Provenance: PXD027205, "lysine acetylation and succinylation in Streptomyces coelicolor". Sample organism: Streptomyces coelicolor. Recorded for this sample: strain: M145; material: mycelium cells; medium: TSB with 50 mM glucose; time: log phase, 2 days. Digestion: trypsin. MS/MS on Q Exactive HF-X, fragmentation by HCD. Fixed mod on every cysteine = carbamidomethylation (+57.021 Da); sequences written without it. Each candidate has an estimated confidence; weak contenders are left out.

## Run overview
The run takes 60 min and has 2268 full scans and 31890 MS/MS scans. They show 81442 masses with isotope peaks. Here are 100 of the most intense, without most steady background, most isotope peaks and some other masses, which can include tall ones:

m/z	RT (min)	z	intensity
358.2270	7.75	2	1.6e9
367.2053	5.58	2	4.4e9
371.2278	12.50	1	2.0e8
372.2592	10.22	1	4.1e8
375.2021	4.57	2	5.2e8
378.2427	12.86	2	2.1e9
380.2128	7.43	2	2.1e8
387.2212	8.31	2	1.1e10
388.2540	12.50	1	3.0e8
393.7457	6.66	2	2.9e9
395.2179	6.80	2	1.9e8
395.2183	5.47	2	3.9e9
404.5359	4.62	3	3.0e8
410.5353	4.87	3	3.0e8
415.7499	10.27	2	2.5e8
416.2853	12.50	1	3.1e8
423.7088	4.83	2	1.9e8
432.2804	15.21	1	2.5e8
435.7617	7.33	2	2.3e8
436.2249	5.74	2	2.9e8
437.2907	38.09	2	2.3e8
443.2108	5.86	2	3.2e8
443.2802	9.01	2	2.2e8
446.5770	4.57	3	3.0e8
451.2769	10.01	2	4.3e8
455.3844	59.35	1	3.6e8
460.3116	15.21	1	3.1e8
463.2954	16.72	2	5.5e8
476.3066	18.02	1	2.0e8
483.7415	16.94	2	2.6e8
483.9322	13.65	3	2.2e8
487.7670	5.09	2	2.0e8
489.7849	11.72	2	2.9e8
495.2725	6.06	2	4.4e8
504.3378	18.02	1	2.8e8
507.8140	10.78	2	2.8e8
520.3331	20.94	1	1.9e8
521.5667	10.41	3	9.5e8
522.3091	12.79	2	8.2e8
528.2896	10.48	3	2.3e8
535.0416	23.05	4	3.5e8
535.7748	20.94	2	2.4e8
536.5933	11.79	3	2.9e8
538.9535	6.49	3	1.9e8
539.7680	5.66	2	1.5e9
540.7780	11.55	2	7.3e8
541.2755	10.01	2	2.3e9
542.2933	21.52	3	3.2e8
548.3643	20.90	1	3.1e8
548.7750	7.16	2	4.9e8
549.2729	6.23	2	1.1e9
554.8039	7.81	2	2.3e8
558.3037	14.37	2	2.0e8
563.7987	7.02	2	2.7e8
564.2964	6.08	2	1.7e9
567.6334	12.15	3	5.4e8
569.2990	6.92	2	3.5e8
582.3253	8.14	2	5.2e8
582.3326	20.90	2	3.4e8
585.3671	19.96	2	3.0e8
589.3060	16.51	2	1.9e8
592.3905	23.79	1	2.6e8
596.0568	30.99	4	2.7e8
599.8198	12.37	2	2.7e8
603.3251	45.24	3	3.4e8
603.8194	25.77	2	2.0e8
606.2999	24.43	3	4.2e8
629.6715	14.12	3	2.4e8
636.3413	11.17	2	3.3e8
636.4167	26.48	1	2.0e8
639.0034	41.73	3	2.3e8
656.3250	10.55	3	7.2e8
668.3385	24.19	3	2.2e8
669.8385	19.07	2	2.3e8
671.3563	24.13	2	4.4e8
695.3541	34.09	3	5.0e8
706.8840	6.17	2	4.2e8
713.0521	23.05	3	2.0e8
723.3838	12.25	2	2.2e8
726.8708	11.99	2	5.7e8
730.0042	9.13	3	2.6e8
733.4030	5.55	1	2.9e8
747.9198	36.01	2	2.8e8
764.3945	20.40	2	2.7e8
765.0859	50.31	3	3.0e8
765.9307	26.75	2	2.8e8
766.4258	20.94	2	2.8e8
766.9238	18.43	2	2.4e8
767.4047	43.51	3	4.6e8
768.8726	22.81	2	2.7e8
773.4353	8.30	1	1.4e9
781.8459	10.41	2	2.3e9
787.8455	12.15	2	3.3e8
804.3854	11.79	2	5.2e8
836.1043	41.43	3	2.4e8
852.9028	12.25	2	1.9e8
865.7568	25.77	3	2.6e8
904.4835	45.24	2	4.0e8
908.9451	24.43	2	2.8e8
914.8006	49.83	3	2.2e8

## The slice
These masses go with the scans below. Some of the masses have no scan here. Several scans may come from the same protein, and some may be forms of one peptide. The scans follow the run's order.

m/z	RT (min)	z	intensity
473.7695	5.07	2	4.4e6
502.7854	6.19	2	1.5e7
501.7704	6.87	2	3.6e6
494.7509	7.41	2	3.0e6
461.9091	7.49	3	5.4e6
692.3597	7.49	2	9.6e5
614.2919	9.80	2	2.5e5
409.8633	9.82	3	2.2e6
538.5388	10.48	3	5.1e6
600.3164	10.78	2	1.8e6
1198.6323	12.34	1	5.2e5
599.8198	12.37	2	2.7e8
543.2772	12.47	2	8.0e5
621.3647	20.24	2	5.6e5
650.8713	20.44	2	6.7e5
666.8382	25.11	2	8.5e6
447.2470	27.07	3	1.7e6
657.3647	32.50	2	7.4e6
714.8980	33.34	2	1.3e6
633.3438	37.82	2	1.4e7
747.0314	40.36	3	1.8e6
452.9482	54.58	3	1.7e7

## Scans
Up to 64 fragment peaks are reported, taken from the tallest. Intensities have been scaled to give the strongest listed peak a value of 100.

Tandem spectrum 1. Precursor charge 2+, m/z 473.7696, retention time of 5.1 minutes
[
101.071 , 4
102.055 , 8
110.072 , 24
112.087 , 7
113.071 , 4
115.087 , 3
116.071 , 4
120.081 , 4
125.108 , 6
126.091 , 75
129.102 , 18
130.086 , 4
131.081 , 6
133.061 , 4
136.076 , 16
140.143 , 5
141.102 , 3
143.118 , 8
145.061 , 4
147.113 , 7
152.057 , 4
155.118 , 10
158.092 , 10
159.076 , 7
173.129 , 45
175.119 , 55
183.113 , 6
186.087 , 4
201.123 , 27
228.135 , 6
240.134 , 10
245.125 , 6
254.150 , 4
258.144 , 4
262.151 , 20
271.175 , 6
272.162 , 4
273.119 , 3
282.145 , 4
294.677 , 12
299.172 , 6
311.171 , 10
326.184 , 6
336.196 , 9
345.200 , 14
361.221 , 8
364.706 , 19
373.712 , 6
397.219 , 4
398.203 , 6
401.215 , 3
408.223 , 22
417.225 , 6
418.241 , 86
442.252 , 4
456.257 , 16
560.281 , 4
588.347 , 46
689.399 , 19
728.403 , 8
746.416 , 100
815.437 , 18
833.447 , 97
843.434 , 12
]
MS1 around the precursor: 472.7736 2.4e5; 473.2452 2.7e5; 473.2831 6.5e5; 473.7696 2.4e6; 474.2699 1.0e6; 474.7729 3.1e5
First choice: LSGTK(ac)GVSR
Match probability: 99%
Ion assignments:
ion	m/z
y1	175.119
y2	262.151
y3	361.221
y4	418.241
y5	588.347
y5++	294.677
y6	689.399
y6++	345.200
y7	746.416
y7++	373.712
y8	833.447
y8++	417.225
b2	201.123
b3	258.144
y1-NH3	158.092
y2-NH3	245.125
y4-NH3	401.215
y6-H2O++	336.196
y7-H2O	728.403
y7-H2O++	364.706
y8-H2O	815.437
y8-H2O++	408.223
b2-H2O	183.113
b3-H2O	240.134
a2	173.129
internal GT-CO	131.081
internal SG	145.061
internal GT	159.076
internal K(ac)G	228.135
internal TK(ac)-H2O	254.150
internal TK(ac)	272.162
imm R-NH3	112.087
imm K(ac)-NH3	126.091
imm K(ac)	143.118

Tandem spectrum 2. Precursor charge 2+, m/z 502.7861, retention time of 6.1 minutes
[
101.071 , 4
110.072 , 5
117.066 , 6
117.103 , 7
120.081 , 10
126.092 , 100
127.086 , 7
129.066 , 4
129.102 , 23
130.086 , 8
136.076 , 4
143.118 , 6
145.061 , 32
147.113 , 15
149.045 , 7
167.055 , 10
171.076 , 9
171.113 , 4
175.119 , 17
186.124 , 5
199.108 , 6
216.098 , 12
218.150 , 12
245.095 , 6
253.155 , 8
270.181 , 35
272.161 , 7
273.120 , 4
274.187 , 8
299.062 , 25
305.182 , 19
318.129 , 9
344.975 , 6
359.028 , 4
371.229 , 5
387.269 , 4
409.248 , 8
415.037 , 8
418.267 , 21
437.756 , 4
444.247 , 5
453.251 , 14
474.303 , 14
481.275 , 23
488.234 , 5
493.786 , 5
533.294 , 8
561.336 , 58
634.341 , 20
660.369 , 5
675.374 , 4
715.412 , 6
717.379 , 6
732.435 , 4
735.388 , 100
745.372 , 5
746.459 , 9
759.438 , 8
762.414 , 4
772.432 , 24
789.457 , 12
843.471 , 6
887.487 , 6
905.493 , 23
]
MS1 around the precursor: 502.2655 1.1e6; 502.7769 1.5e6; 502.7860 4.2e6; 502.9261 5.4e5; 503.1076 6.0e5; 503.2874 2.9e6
First choice: VK(ac)TTDLSAK
Match probability: 99%
Ion assignments:
ion	m/z
y1	147.113
y2	218.150
y3	305.182
y4	418.267
y5	533.294
y6	634.341
y7	735.388
y8	905.493
y8++	453.251
b2	270.181
b3	371.229
y1-H2O	129.102
y1-NH3	130.086
y7-H2O	717.379
y8-H2O	887.487
y8-H2O++	444.247
b2-NH3	253.155
internal LSA	272.161
internal TTD	318.129
internal K(ac)TTD	488.234
imm K(ac)-NH3	126.092
imm K(ac)	143.118

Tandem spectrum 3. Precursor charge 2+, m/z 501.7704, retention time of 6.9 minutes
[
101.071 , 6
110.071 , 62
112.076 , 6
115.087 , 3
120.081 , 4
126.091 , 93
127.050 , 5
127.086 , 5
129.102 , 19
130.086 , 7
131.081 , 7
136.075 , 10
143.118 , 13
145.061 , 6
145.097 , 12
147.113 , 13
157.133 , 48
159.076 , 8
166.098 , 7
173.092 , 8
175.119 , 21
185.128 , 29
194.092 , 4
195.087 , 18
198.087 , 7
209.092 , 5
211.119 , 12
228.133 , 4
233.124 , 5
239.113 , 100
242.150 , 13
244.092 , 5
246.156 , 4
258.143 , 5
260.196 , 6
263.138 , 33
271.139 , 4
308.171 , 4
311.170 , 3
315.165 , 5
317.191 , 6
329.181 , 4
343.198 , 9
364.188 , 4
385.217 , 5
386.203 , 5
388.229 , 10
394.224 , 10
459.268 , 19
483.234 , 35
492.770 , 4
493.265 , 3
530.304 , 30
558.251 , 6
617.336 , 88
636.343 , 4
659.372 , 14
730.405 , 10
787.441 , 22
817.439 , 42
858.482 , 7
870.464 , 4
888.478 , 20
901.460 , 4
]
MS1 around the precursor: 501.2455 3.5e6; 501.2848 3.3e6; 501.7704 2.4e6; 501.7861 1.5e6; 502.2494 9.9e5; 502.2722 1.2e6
First choice: NTK(ac)NEKAR
Match probability: 30%
Close rivals: another sequence or form (prob. 70%)
Ion assignments:
ion	m/z
y1	175.119
y2	246.156
y5	617.336
y6	787.441
y6++	394.224
b3	386.203
y6-H2O++	385.217
b2-H2O	198.087
imm K(ac)-NH3	126.091
imm K(ac)	143.118

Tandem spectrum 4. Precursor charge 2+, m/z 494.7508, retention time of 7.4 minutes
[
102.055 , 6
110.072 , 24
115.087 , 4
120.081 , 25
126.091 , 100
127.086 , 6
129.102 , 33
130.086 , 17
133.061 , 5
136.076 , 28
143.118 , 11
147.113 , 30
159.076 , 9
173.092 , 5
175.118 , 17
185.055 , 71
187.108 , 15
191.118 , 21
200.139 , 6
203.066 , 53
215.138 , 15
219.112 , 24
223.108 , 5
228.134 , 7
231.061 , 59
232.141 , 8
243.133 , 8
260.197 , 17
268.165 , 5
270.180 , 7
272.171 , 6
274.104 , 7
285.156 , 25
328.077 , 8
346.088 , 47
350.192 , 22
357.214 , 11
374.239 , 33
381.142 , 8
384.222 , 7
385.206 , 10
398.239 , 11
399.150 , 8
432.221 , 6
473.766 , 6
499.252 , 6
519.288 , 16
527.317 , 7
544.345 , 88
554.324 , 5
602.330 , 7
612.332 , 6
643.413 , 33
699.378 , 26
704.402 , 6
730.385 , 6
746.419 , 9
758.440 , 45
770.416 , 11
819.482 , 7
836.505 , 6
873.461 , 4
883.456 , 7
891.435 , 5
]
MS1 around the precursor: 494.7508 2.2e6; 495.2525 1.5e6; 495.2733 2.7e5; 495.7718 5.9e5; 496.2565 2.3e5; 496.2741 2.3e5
First choice: DDDVK(ac)NLK
Match probability: 99%
Ion assignments:
ion	m/z
y1	147.113
y2	260.197
y3	374.239
y4	544.345
y5	643.413
y6	758.440
y7	873.461
b2	231.061
b3	346.088
y1-H2O	129.102
y1-NH3	130.086
y3-NH3	357.214
y4-NH3	527.317
b3-H2O	328.077
a2	203.066
internal VK(ac)N	384.222
internal DVK(ac)	385.206
internal K(ac)NL	398.239
internal DVK(ac)N	499.252
imm K(ac)-NH3	126.091
imm K(ac)	143.118

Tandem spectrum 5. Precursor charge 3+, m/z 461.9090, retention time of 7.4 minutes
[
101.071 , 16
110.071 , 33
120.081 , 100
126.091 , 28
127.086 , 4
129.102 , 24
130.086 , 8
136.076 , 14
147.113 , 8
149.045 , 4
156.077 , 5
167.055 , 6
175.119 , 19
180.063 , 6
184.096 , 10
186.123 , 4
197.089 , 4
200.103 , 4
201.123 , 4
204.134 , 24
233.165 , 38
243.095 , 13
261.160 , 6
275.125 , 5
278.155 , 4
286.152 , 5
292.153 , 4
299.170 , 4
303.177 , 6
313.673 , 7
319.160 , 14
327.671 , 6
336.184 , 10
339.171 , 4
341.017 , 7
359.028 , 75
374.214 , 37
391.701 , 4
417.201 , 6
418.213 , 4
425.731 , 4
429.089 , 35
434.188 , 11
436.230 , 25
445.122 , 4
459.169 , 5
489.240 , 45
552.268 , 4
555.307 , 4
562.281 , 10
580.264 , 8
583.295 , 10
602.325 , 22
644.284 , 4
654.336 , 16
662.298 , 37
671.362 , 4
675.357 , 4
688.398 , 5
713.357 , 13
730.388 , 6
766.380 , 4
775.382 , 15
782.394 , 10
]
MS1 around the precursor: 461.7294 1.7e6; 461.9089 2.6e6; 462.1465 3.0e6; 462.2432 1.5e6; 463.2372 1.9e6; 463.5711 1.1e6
First choice: K(ac)QHFAQLDAQR
Match probability: 99%
Ion assignments:
ion	m/z
y1	175.119
y2	303.177
y3	374.214
y4	489.240
y5	602.325
y6	730.388
b2	299.170
b3	436.230
b4	583.295
b4++	292.153
b5	654.336
b5++	327.671
b6	782.394
b6++	391.701
y2-NH3	286.152
y6-NH3	713.357
b5-NH3++	319.160
a4	555.307
internal AQ	200.103
imm Q	101.071
imm H	110.071
imm F	120.081
imm K(ac)-NH3	126.091

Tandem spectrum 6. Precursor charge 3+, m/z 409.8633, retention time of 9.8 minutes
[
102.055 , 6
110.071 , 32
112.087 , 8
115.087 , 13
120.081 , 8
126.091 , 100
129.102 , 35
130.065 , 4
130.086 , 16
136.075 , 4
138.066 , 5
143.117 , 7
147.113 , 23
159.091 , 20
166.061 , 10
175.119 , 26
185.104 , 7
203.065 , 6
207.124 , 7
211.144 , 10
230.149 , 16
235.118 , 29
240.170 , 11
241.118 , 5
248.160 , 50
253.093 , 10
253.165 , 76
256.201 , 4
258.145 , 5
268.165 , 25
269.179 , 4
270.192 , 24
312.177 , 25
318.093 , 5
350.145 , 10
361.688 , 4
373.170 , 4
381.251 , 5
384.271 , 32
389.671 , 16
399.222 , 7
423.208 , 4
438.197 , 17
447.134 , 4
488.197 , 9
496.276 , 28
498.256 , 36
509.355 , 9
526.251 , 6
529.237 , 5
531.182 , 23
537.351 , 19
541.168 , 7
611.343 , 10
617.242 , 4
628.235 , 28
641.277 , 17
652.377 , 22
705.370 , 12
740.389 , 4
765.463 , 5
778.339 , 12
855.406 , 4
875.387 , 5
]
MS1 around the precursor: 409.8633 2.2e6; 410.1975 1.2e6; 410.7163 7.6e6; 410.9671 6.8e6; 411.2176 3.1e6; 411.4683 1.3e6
First choice: K(ac)SDDELWHR
Match probability: 99%
Ion assignments:
ion	m/z
y1	175.119
y2	312.177
y3	498.256
y4	611.343
y5	740.389
y6	855.406
y8++	529.237
b2	258.145
b3	373.170
b4	488.197
b5	617.242
y5-H2O++	361.688
b2-NH3	241.118
a1	143.117
a2	230.149
internal SDD	318.093
internal SDDE	447.134
imm E	102.055
imm H	110.071
imm R-NH3	112.087
imm K(ac)-NH3	126.091
imm W	159.091

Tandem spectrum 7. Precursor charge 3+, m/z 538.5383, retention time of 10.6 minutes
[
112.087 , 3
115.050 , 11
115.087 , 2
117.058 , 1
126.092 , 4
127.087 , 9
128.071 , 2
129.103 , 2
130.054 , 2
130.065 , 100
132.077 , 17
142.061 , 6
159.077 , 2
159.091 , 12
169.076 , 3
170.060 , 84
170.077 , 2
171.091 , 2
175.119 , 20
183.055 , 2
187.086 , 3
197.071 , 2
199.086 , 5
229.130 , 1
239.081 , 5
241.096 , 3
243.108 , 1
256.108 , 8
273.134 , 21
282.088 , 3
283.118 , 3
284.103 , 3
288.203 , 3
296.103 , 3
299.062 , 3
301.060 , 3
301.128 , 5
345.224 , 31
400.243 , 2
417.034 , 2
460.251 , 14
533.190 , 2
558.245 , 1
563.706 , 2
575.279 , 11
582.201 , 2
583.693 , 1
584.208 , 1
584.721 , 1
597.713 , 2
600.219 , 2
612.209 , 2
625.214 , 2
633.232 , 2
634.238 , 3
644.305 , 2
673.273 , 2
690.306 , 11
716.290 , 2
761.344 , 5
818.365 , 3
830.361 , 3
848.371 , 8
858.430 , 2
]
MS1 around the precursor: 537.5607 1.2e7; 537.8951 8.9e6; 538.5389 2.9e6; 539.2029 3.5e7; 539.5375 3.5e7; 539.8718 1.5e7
First choice: no confident match

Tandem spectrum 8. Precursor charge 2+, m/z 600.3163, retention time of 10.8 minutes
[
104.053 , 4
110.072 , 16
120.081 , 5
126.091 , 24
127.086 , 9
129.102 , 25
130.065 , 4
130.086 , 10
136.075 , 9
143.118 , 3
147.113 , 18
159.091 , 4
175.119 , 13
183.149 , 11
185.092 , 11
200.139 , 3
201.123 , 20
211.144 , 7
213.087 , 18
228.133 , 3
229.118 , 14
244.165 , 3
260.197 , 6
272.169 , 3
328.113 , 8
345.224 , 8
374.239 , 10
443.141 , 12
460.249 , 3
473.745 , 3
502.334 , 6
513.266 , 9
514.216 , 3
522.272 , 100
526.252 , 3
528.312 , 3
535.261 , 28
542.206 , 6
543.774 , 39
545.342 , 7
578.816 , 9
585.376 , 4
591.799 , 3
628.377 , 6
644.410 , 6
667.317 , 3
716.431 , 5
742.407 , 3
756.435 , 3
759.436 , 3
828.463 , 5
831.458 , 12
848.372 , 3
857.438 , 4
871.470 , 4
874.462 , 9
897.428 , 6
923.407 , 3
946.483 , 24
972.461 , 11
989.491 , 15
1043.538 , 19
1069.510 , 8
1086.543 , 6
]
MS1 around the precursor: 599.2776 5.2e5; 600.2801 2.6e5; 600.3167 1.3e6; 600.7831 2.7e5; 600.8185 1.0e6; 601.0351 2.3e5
Relative to scan 4, the neutral mass is about 211.13 Da heavier. Shared peaks include scan 4's y1, y2 and y3.
First choice: IPDDDVK(carb)NLK
Match probability: 90%
Ion assignments:
ion	m/z
y1	147.113
y2	260.197
y3	374.239
y4	545.342
y5	644.410
y6	759.436
y7	874.462
y8	989.491
y9	1086.543
y9++	543.774
b2	211.144
y1-H2O	129.102
y1-NH3	130.086
y4-NH3	528.312
y6-NH3	742.407
y7-NH3	857.438
y8-NH3	972.461
y9-NH3	1069.510
y9-NH3++	535.261
b8-NH3	923.407
a2	183.149
prec-NH3++	591.799
internal PDD	328.113
internal PDDD	443.141
internal PDDDV	542.206

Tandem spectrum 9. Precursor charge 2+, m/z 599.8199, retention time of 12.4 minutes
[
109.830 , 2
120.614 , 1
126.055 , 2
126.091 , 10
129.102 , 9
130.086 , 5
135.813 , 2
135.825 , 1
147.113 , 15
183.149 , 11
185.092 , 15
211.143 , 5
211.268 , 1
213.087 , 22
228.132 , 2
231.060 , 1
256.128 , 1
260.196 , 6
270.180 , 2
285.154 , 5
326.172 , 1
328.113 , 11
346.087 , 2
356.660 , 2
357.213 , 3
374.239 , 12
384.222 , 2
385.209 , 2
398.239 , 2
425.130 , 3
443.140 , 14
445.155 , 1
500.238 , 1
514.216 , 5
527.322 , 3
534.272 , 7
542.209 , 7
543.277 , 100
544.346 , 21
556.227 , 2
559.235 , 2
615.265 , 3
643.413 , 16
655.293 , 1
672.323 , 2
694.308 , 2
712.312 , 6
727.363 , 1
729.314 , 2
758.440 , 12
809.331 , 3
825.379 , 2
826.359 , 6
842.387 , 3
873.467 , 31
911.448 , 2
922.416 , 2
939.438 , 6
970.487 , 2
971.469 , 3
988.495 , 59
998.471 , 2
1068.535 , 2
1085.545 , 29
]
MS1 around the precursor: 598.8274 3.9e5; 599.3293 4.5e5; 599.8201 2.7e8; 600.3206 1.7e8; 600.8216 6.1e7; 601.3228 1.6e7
Relative to scan 4, the neutral mass is about 210.14 Da heavier. Shared peaks include that scan's y1, y2, y3, y4, y5, y6 and y7. Shifted by that mass: scan 4's b3 to 556.227 (b5 here).
First choice: IPDDDVK(ac)NLK
Match probability: 99%
Ion assignments:
ion	m/z
y1	147.113
y2	260.196
y3	374.239
y4	544.346
y5	643.413
y6	758.440
y7	873.467
y8	988.495
y9	1085.545
y9++	543.277
b2	211.143
b3	326.172
b5	556.227
b6	655.293
b8	939.438
y1-H2O	129.102
y1-NH3	130.086
y3-NH3	357.213
y4-NH3	527.322
y8-H2O	970.487
y8-NH3	971.469
y9-H2O++	534.272
b8-NH3	922.416
a2	183.149
a8	911.448
internal PD-CO	185.092
internal PD	213.087
internal NL	228.132
internal DD	231.060
internal VK(ac)	270.180
internal K(ac)N	285.154
internal PDD	328.113
internal DDD	346.087
internal VK(ac)N	384.222
internal DVK(ac)	385.209
internal K(ac)NL	398.239
internal PDDD	443.140
internal DDDV	445.155
internal DDVK(ac)	500.238
internal PDDDV	542.209
internal PDDDVK(ac)	712.312
imm K(ac)-NH3	126.091

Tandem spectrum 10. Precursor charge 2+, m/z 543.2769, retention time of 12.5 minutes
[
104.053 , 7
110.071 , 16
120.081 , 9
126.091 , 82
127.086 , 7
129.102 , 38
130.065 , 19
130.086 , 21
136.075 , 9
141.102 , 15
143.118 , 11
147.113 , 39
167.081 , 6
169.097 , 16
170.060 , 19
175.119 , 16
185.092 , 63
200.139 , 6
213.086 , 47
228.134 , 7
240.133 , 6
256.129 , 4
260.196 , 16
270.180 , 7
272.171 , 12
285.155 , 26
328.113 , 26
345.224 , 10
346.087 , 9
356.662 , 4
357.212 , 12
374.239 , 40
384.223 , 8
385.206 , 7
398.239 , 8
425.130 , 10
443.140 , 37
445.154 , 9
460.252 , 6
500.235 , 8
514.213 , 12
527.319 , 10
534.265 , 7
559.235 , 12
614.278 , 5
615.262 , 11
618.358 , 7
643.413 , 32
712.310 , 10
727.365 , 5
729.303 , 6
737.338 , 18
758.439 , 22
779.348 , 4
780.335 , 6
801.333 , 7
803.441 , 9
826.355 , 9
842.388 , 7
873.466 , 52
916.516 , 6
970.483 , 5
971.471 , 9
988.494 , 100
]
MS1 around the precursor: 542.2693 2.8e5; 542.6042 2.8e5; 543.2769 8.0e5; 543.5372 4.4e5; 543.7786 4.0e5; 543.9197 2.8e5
Relative to scan 4, the neutral mass is about 97.05 Da heavier. The peaks in common include that scan's y1, y2, y3, y5, y6 and y7. Shifted by that mass: scan 4's b2 to 328.113 (b3 here), b3 to 443.140 (b4 here).
First choice: PDDDVK(ac)NLK
Match probability: 99%
Ion assignments:
ion	m/z
y1	147.113
y2	260.196
y3	374.239
y5	643.413
y6	758.439
y7	873.466
y8	988.494
b2	213.086
b3	328.113
b4	443.140
b6	712.310
b6++	356.662
b7	826.355
y1-H2O	129.102
y1-NH3	130.086
y3-NH3	357.212
y4-NH3	527.319
y8-H2O	970.483
y8-NH3	971.471
b4-H2O	425.130
a2	185.092
prec-H2O++	534.265
internal NL-CO	200.139
internal NL	228.134
internal VK(ac)	270.180
internal K(ac)N	285.155
internal DDD	346.087
internal VK(ac)N	384.223
internal DVK(ac)	385.206
internal K(ac)NL	398.239
internal DDDV	445.154
internal DDVK(ac)	500.235
imm K(ac)-NH3	126.091
imm K(ac)	143.118

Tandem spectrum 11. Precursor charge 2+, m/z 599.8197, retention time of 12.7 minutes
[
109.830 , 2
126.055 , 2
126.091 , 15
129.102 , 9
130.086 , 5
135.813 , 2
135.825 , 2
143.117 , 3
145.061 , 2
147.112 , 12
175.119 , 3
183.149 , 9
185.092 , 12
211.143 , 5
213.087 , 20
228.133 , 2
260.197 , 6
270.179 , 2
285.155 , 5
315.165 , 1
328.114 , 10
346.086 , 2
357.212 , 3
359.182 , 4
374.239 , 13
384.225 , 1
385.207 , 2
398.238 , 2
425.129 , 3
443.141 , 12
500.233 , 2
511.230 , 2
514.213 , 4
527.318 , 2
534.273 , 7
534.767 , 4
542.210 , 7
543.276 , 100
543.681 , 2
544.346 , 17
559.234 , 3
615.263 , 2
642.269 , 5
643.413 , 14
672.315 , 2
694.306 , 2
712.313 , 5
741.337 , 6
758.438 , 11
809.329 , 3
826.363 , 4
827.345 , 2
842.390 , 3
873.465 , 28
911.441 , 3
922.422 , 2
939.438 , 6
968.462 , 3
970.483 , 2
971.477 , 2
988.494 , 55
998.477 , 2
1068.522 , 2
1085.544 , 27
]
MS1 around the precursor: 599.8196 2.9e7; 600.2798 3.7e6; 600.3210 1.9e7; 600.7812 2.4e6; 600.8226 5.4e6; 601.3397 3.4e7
The same precursor as scan 9 and at about the same time. The peaks in common include scan 9's y3, y4, y5, y6, y7, y8, y9 and y9++.
First choice: IPDDDVK(ac)NLK
Match probability: 99%
Ion assignments:
ion	m/z
y1	147.112
y2	260.197
y3	374.239
y4	544.346
y5	643.413
y6	758.438
y7	873.465
y8	988.494
y9	1085.544
y9++	543.276
b2	211.143
b8	939.438
y1-H2O	129.102
y1-NH3	130.086
y3-NH3	357.212
y4-NH3	527.318
y8-H2O	970.483
y9-NH3	1068.522
y9-H2O++	534.273
y9-NH3++	534.767
b8-NH3	922.422
a2	183.149
a8	911.441
internal PD-CO	185.092
internal PD	213.087
internal NL	228.133
internal VK(ac)	270.179
internal K(ac)N	285.155
internal PDD	328.114
internal DDD	346.086
internal VK(ac)N	384.225
internal DVK(ac)	385.207
internal K(ac)NL	398.238
internal PDDD	443.141
internal DDVK(ac)	500.233
internal PDDDV	542.210
internal PDDDVK(ac)	712.313
imm K(ac)-NH3	126.091
imm K(ac)	143.117

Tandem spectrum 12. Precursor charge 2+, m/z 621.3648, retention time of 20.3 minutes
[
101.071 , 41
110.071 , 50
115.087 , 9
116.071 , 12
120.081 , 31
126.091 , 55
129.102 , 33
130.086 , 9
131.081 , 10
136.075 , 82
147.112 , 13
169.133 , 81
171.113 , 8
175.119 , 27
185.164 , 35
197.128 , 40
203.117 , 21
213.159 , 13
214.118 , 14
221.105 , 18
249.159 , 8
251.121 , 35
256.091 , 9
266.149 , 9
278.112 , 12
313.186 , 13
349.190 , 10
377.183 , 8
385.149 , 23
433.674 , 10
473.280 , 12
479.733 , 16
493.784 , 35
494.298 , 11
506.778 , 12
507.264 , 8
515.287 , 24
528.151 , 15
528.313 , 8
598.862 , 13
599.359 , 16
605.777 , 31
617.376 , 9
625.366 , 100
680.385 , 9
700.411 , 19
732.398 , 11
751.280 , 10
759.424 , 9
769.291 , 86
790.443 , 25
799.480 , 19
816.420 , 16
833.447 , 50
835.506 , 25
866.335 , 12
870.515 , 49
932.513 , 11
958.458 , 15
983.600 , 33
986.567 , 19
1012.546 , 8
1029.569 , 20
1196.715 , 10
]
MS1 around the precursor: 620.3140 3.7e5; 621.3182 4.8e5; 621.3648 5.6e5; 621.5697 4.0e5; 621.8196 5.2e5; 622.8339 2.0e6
First choice: LVPVTDLK(carb)SAR
Match probability: 85%
Close rivals: another sequence or form (prob. 15%)
Ion assignments:
ion	m/z
y1	175.119
y5	617.376
y6	732.398
y7	833.447
y8	932.513
y9	1029.569
y9++	515.287
b2	213.159
y5-H2O	599.359
y7-NH3	816.420
y9-NH3	1012.546
y9-NH3++	506.778
a2	185.164

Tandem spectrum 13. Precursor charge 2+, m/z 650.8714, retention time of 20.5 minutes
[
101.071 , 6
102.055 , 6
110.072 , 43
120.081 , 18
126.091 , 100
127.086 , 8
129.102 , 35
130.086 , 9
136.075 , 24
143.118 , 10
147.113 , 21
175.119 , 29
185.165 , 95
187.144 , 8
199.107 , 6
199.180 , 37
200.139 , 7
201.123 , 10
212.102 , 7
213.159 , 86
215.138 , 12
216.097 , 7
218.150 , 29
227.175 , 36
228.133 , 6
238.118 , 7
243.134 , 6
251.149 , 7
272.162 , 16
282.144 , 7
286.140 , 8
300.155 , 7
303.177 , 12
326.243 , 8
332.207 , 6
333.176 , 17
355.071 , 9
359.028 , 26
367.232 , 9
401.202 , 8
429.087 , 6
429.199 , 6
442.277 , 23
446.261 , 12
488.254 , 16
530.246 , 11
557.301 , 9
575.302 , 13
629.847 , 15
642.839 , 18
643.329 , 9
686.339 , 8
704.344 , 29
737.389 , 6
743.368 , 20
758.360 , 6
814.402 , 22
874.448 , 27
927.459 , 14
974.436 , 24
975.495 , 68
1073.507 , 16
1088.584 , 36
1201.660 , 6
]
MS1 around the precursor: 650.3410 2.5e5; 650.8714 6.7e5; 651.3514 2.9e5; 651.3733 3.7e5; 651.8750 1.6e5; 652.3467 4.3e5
First choice: VLITK(ac)EEIDAK
Match probability: 99%
Ion assignments:
ion	m/z
y1	147.113
y2	218.150
y3	333.176
y4	446.261
y5	575.302
y6	704.344
y7	874.448
y8	975.495
y8++	488.254
y9	1088.584
y10	1201.660
b2	213.159
b3	326.243
y1-H2O	129.102
y1-NH3	130.086
y2-H2O	200.139
y2-NH3	201.123
y6-H2O	686.339
a2	185.165
internal IT-CO	187.144
internal LI-CO	199.180
internal IT	215.138
internal LI	227.175
internal EI	243.134
internal TK(ac)	272.162
internal K(ac)E-H2O	282.144
internal K(ac)E	300.155
internal TK(ac)E	401.202
internal K(ac)EE	429.199
internal TK(ac)EE	530.246
imm E	102.055
imm K(ac)-NH3	126.091
imm K(ac)	143.118

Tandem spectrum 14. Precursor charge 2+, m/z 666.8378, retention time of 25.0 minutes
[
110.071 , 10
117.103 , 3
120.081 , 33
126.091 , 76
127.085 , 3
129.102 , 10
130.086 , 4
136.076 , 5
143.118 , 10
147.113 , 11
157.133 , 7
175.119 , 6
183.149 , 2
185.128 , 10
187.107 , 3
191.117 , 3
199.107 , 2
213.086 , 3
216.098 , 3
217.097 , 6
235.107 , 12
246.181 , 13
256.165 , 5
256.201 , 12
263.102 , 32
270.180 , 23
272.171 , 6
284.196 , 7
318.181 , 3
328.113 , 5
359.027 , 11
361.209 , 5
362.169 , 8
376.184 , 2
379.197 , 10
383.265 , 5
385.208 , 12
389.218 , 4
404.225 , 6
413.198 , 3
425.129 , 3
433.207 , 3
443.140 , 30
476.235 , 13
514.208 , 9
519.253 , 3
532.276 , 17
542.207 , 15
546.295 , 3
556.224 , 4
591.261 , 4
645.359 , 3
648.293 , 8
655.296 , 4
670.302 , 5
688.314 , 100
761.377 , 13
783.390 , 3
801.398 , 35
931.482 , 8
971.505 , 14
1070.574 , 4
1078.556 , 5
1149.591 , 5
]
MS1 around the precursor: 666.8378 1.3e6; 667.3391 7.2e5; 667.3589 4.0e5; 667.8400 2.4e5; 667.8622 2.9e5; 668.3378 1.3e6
First choice: FDVK(ac)IPDDDVK
Match probability: 99%
Ion assignments:
ion	m/z
y1	147.113
y2	246.181
y3	361.209
y4	476.235
y5	591.261
y6	688.314
y7	801.398
y8	971.505
y9	1070.574
b2	263.102
b3	362.169
b4	532.276
b5	645.359
y1-H2O	129.102
y1-NH3	130.086
y6-H2O	670.302
y7-H2O	783.390
a2	235.107
internal PD	213.086
internal K(ac)I-CO	256.201
internal VK(ac)	270.180
internal K(ac)I	284.196
internal PDD	328.113
internal VK(ac)I	383.265
internal DVK(ac)	385.208
internal PDDD	443.140
internal PDDDV	542.207
imm F	120.081
imm K(ac)-NH3	126.091
imm K(ac)	143.118

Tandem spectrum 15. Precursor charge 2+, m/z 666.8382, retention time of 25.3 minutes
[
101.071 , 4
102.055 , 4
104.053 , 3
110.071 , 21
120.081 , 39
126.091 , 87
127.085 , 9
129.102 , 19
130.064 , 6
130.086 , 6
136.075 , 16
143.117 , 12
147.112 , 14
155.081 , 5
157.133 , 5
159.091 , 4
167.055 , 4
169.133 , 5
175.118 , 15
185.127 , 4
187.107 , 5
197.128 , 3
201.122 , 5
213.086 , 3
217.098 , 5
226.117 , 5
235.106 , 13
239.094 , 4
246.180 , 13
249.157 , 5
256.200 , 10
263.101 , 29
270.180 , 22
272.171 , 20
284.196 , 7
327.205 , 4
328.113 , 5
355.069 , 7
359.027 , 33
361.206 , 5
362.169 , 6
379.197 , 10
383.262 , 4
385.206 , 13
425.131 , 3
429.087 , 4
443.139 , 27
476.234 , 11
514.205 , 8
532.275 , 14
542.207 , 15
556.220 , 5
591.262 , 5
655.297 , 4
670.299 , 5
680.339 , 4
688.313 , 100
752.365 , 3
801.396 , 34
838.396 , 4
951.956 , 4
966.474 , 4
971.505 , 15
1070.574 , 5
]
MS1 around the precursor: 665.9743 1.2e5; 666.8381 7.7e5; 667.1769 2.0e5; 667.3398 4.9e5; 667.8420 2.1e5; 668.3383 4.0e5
Same precursor as scan 14 and at about the same time. The peaks in common include that scan's y2, y3, y4, y5, y6, y7, y8 and y9.
First choice: FDVK(ac)IPDDDVK
Match probability: 99%
Ion assignments:
ion	m/z
y1	147.112
y2	246.180
y3	361.206
y4	476.234
y5	591.262
y6	688.313
y7	801.396
y8	971.505
y9	1070.574
b2	263.101
b3	362.169
b4	532.275
y1-H2O	129.102
y1-NH3	130.086
y6-H2O	670.299
a2	235.106
internal PDD	328.113
internal VK(ac)I	383.262
internal DVK(ac)	385.206
internal PDDD	443.139
internal PDDDV	542.207
imm F	120.081
imm K(ac)-NH3	126.091
imm K(ac)	143.117

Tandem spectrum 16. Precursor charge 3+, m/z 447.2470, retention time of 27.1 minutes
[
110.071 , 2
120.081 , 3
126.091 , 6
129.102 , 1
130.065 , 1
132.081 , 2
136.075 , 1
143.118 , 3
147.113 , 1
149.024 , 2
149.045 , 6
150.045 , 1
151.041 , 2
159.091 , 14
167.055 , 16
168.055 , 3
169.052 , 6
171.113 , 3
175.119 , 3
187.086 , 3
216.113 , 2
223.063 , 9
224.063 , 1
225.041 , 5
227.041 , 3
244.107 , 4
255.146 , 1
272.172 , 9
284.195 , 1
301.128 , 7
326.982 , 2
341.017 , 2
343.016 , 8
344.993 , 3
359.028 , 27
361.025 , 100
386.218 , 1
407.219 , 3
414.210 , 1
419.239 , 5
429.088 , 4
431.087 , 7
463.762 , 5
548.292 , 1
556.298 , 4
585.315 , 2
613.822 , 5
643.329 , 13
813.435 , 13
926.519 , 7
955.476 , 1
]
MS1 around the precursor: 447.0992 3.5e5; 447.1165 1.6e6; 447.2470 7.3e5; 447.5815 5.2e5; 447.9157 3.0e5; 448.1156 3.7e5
First choice: IGGWLK(ac)SHFPR
Match probability: 99%
Ion assignments:
ion	m/z
y1	175.119
y2	272.172
y3	419.239
y4	556.298
y5	643.329
y6	813.435
y6++	407.219
y7	926.519
y7++	463.762
y9++	585.315
y10++	613.822
b2	171.113
b4	414.210
y2-NH3	255.146
y8-NH3++	548.292
a2	143.118
a4	386.218
internal GGW	301.128
imm H	110.071
imm F	120.081
imm K(ac)-NH3	126.091
imm W	159.091

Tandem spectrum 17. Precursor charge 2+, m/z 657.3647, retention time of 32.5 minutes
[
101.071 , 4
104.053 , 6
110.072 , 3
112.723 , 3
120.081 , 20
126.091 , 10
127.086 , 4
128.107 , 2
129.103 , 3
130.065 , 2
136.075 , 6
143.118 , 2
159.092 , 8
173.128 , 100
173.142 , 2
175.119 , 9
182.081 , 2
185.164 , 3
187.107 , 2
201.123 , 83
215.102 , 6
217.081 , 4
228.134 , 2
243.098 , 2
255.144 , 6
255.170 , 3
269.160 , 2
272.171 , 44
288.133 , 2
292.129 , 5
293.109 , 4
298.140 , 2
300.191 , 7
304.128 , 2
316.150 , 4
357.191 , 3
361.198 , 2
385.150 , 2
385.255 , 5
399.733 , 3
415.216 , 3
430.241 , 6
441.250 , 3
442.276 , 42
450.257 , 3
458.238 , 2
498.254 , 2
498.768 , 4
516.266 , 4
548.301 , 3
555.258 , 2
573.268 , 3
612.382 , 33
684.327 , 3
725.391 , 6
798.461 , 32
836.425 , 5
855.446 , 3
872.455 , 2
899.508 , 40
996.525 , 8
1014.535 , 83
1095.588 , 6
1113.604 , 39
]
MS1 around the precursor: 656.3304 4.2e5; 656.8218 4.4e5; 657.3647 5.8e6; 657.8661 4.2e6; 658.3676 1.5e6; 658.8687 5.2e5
First choice: SLVDTWK(ac)GLPR
Match probability: 99%
Ion assignments:
ion	m/z
y1	175.119
y2	272.171
y3	385.255
y4	442.276
y5	612.382
y6	798.461
y6++	399.733
y7	899.508
y7++	450.257
y8	1014.535
y9	1113.604
b2	201.123
b3	300.191
b4	415.216
b5	516.266
b7	872.455
y2-NH3	255.144
y7-H2O++	441.250
y8-H2O	996.525
y8-H2O++	498.768
y9-H2O	1095.588
y9-H2O++	548.301
b5-H2O	498.254
b6-H2O	684.327
a2	173.128
internal VD-CO	187.107
internal VD	215.102
internal DT	217.081
internal K(ac)G	228.134
internal TW	288.133
internal VDT-H2O	298.140
internal VDT	316.150
internal WK(ac)	357.191
internal TWK(ac)	458.238
internal DTWK(ac)	573.268
imm K(ac)-NH3	126.091
imm K(ac)	143.118
imm W	159.092

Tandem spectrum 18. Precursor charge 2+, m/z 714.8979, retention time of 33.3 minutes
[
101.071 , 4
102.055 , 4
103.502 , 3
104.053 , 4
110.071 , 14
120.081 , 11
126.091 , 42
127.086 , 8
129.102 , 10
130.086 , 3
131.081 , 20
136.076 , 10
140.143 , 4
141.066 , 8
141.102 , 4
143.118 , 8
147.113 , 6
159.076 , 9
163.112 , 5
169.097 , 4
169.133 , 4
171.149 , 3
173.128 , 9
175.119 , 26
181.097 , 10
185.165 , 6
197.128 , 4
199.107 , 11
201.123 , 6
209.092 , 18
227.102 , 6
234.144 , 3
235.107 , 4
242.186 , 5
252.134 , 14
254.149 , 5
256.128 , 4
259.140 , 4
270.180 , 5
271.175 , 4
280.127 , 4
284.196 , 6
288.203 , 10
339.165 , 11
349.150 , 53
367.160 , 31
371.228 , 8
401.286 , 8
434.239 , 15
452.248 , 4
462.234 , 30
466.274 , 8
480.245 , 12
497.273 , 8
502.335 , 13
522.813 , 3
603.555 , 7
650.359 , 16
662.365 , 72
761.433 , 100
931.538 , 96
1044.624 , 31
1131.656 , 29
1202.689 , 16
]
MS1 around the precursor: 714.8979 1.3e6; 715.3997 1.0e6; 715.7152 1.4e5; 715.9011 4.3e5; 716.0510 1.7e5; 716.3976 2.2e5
First choice: EPASLK(ac)VCTLLR
Match probability: 99%
Ion assignments:
ion	m/z
y1	175.119
y2	288.203
y3	401.286
y4	502.335
y5	662.365
y6	761.433
y7	931.538
y7++	466.274
y8	1044.624
y8++	522.813
y9	1131.656
y10	1202.689
b2	227.102
y2-NH3	271.175
b2-H2O	209.092
b3-H2O	280.127
b4-H2O	367.160
b5-H2O	480.245
a1	102.055
a2	199.107
internal AS-CO	131.081
internal AS-H2O	141.066
internal PA-CO	141.102
internal AS	159.076
internal PA	169.097
internal SL-CO	173.128
internal SL	201.123
internal K(ac)V-CO	242.186
internal PAS	256.128
internal K(ac)V	270.180
internal LK(ac)	284.196
internal SLK(ac)	371.228
imm K(ac)-NH3	126.091
imm K(ac)	143.118

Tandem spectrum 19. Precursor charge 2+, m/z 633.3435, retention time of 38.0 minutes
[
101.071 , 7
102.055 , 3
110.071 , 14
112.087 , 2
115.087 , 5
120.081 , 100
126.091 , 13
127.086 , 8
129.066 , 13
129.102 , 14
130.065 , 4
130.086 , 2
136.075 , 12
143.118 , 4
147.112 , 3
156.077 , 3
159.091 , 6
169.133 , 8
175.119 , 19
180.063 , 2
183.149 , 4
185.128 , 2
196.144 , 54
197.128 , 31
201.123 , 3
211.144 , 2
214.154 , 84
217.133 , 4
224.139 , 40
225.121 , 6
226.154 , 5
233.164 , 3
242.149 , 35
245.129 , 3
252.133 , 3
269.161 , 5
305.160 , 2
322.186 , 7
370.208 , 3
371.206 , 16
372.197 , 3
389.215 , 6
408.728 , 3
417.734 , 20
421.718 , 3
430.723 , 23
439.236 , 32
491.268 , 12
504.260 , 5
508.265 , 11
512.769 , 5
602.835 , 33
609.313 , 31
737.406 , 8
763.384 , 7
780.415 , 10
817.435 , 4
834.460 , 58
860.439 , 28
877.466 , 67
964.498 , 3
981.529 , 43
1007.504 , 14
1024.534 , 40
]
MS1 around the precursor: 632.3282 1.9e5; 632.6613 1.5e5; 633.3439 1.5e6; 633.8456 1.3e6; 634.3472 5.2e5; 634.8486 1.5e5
First choice: unidentified

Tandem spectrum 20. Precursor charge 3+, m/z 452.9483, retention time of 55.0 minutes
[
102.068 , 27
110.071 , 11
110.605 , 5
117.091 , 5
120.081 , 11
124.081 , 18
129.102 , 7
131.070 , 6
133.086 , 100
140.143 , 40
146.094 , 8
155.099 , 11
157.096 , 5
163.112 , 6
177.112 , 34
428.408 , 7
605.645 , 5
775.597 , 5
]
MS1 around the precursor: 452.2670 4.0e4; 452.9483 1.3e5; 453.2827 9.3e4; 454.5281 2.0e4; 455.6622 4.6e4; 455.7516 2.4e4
First choice: unassigned

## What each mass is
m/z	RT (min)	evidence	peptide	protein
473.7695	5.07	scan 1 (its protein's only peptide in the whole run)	LSGTK(ac)GVSR	AsnC-family transcriptional regulator (Q9KYP0) (rests on one peptide)
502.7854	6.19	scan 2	VK(ac)TTDLSAK	DUF349 domain-containing protein (Q8CK26)
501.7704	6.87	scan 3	NTK(ac)NEKAR (only a guess)	-
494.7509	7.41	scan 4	DDDVK(ac)NLK	acpP
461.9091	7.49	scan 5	K(ac)QHFAQLDAQR	DUF349 domain-containing protein (Q8CK26)
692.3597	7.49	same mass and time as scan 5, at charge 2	K(ac)QHFAQLDAQR	DUF349 domain-containing protein (Q8CK26)
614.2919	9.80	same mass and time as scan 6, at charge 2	K(ac)SDDELWHR	DUF349 domain-containing protein (Q8CK26)
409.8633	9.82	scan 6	K(ac)SDDELWHR	DUF349 domain-containing protein (Q8CK26)
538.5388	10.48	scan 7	not assigned	-
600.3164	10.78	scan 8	IPDDDVK(carb)NLK	acpP
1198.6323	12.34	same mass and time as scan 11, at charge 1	IPDDDVK(ac)NLK	acpP
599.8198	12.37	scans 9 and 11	IPDDDVK(ac)NLK	acpP
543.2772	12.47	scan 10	PDDDVK(ac)NLK	acpP
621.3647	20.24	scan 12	LVPVTDLK(carb)SAR	DUF349 domain-containing protein (Q8CK26)
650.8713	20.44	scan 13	VLITK(ac)EEIDAK	hprT
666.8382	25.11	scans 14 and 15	FDVK(ac)IPDDDVK	acpP
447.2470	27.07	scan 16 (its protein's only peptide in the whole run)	IGGWLK(ac)SHFPR	ATP-binding protein (Q9X8D4) (rests on one peptide)
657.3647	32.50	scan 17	SLVDTWK(ac)GLPR	DUF349 domain-containing protein (Q8CK26)
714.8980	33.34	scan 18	EPASLK(ac)VCTLLR	hprT
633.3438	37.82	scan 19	not assigned	-
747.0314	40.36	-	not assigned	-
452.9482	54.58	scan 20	not assigned	-

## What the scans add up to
- Scans 2, 5, 6, 12 and 17: 5 peptides of DUF349 domain-containing protein (SCO1511, Q8CK26). These scans cover residues 59-67, 150-160, 164-172, 185-195 and 289-299 of its 355 residues.
- Scans 4, 8, 9, 10, 11, 14 and 15: 4 peptides of Acyl carrier protein (acpP, Q7AKN8). These scans cover residues 55-68 of its 82 residues.
- Scans 13 and 18: 2 peptides of Hypoxanthine phosphoribosyltransferase (hprT, Q9X8I5). These scans cover residues 16-26 and 126-137 of its 187 residues.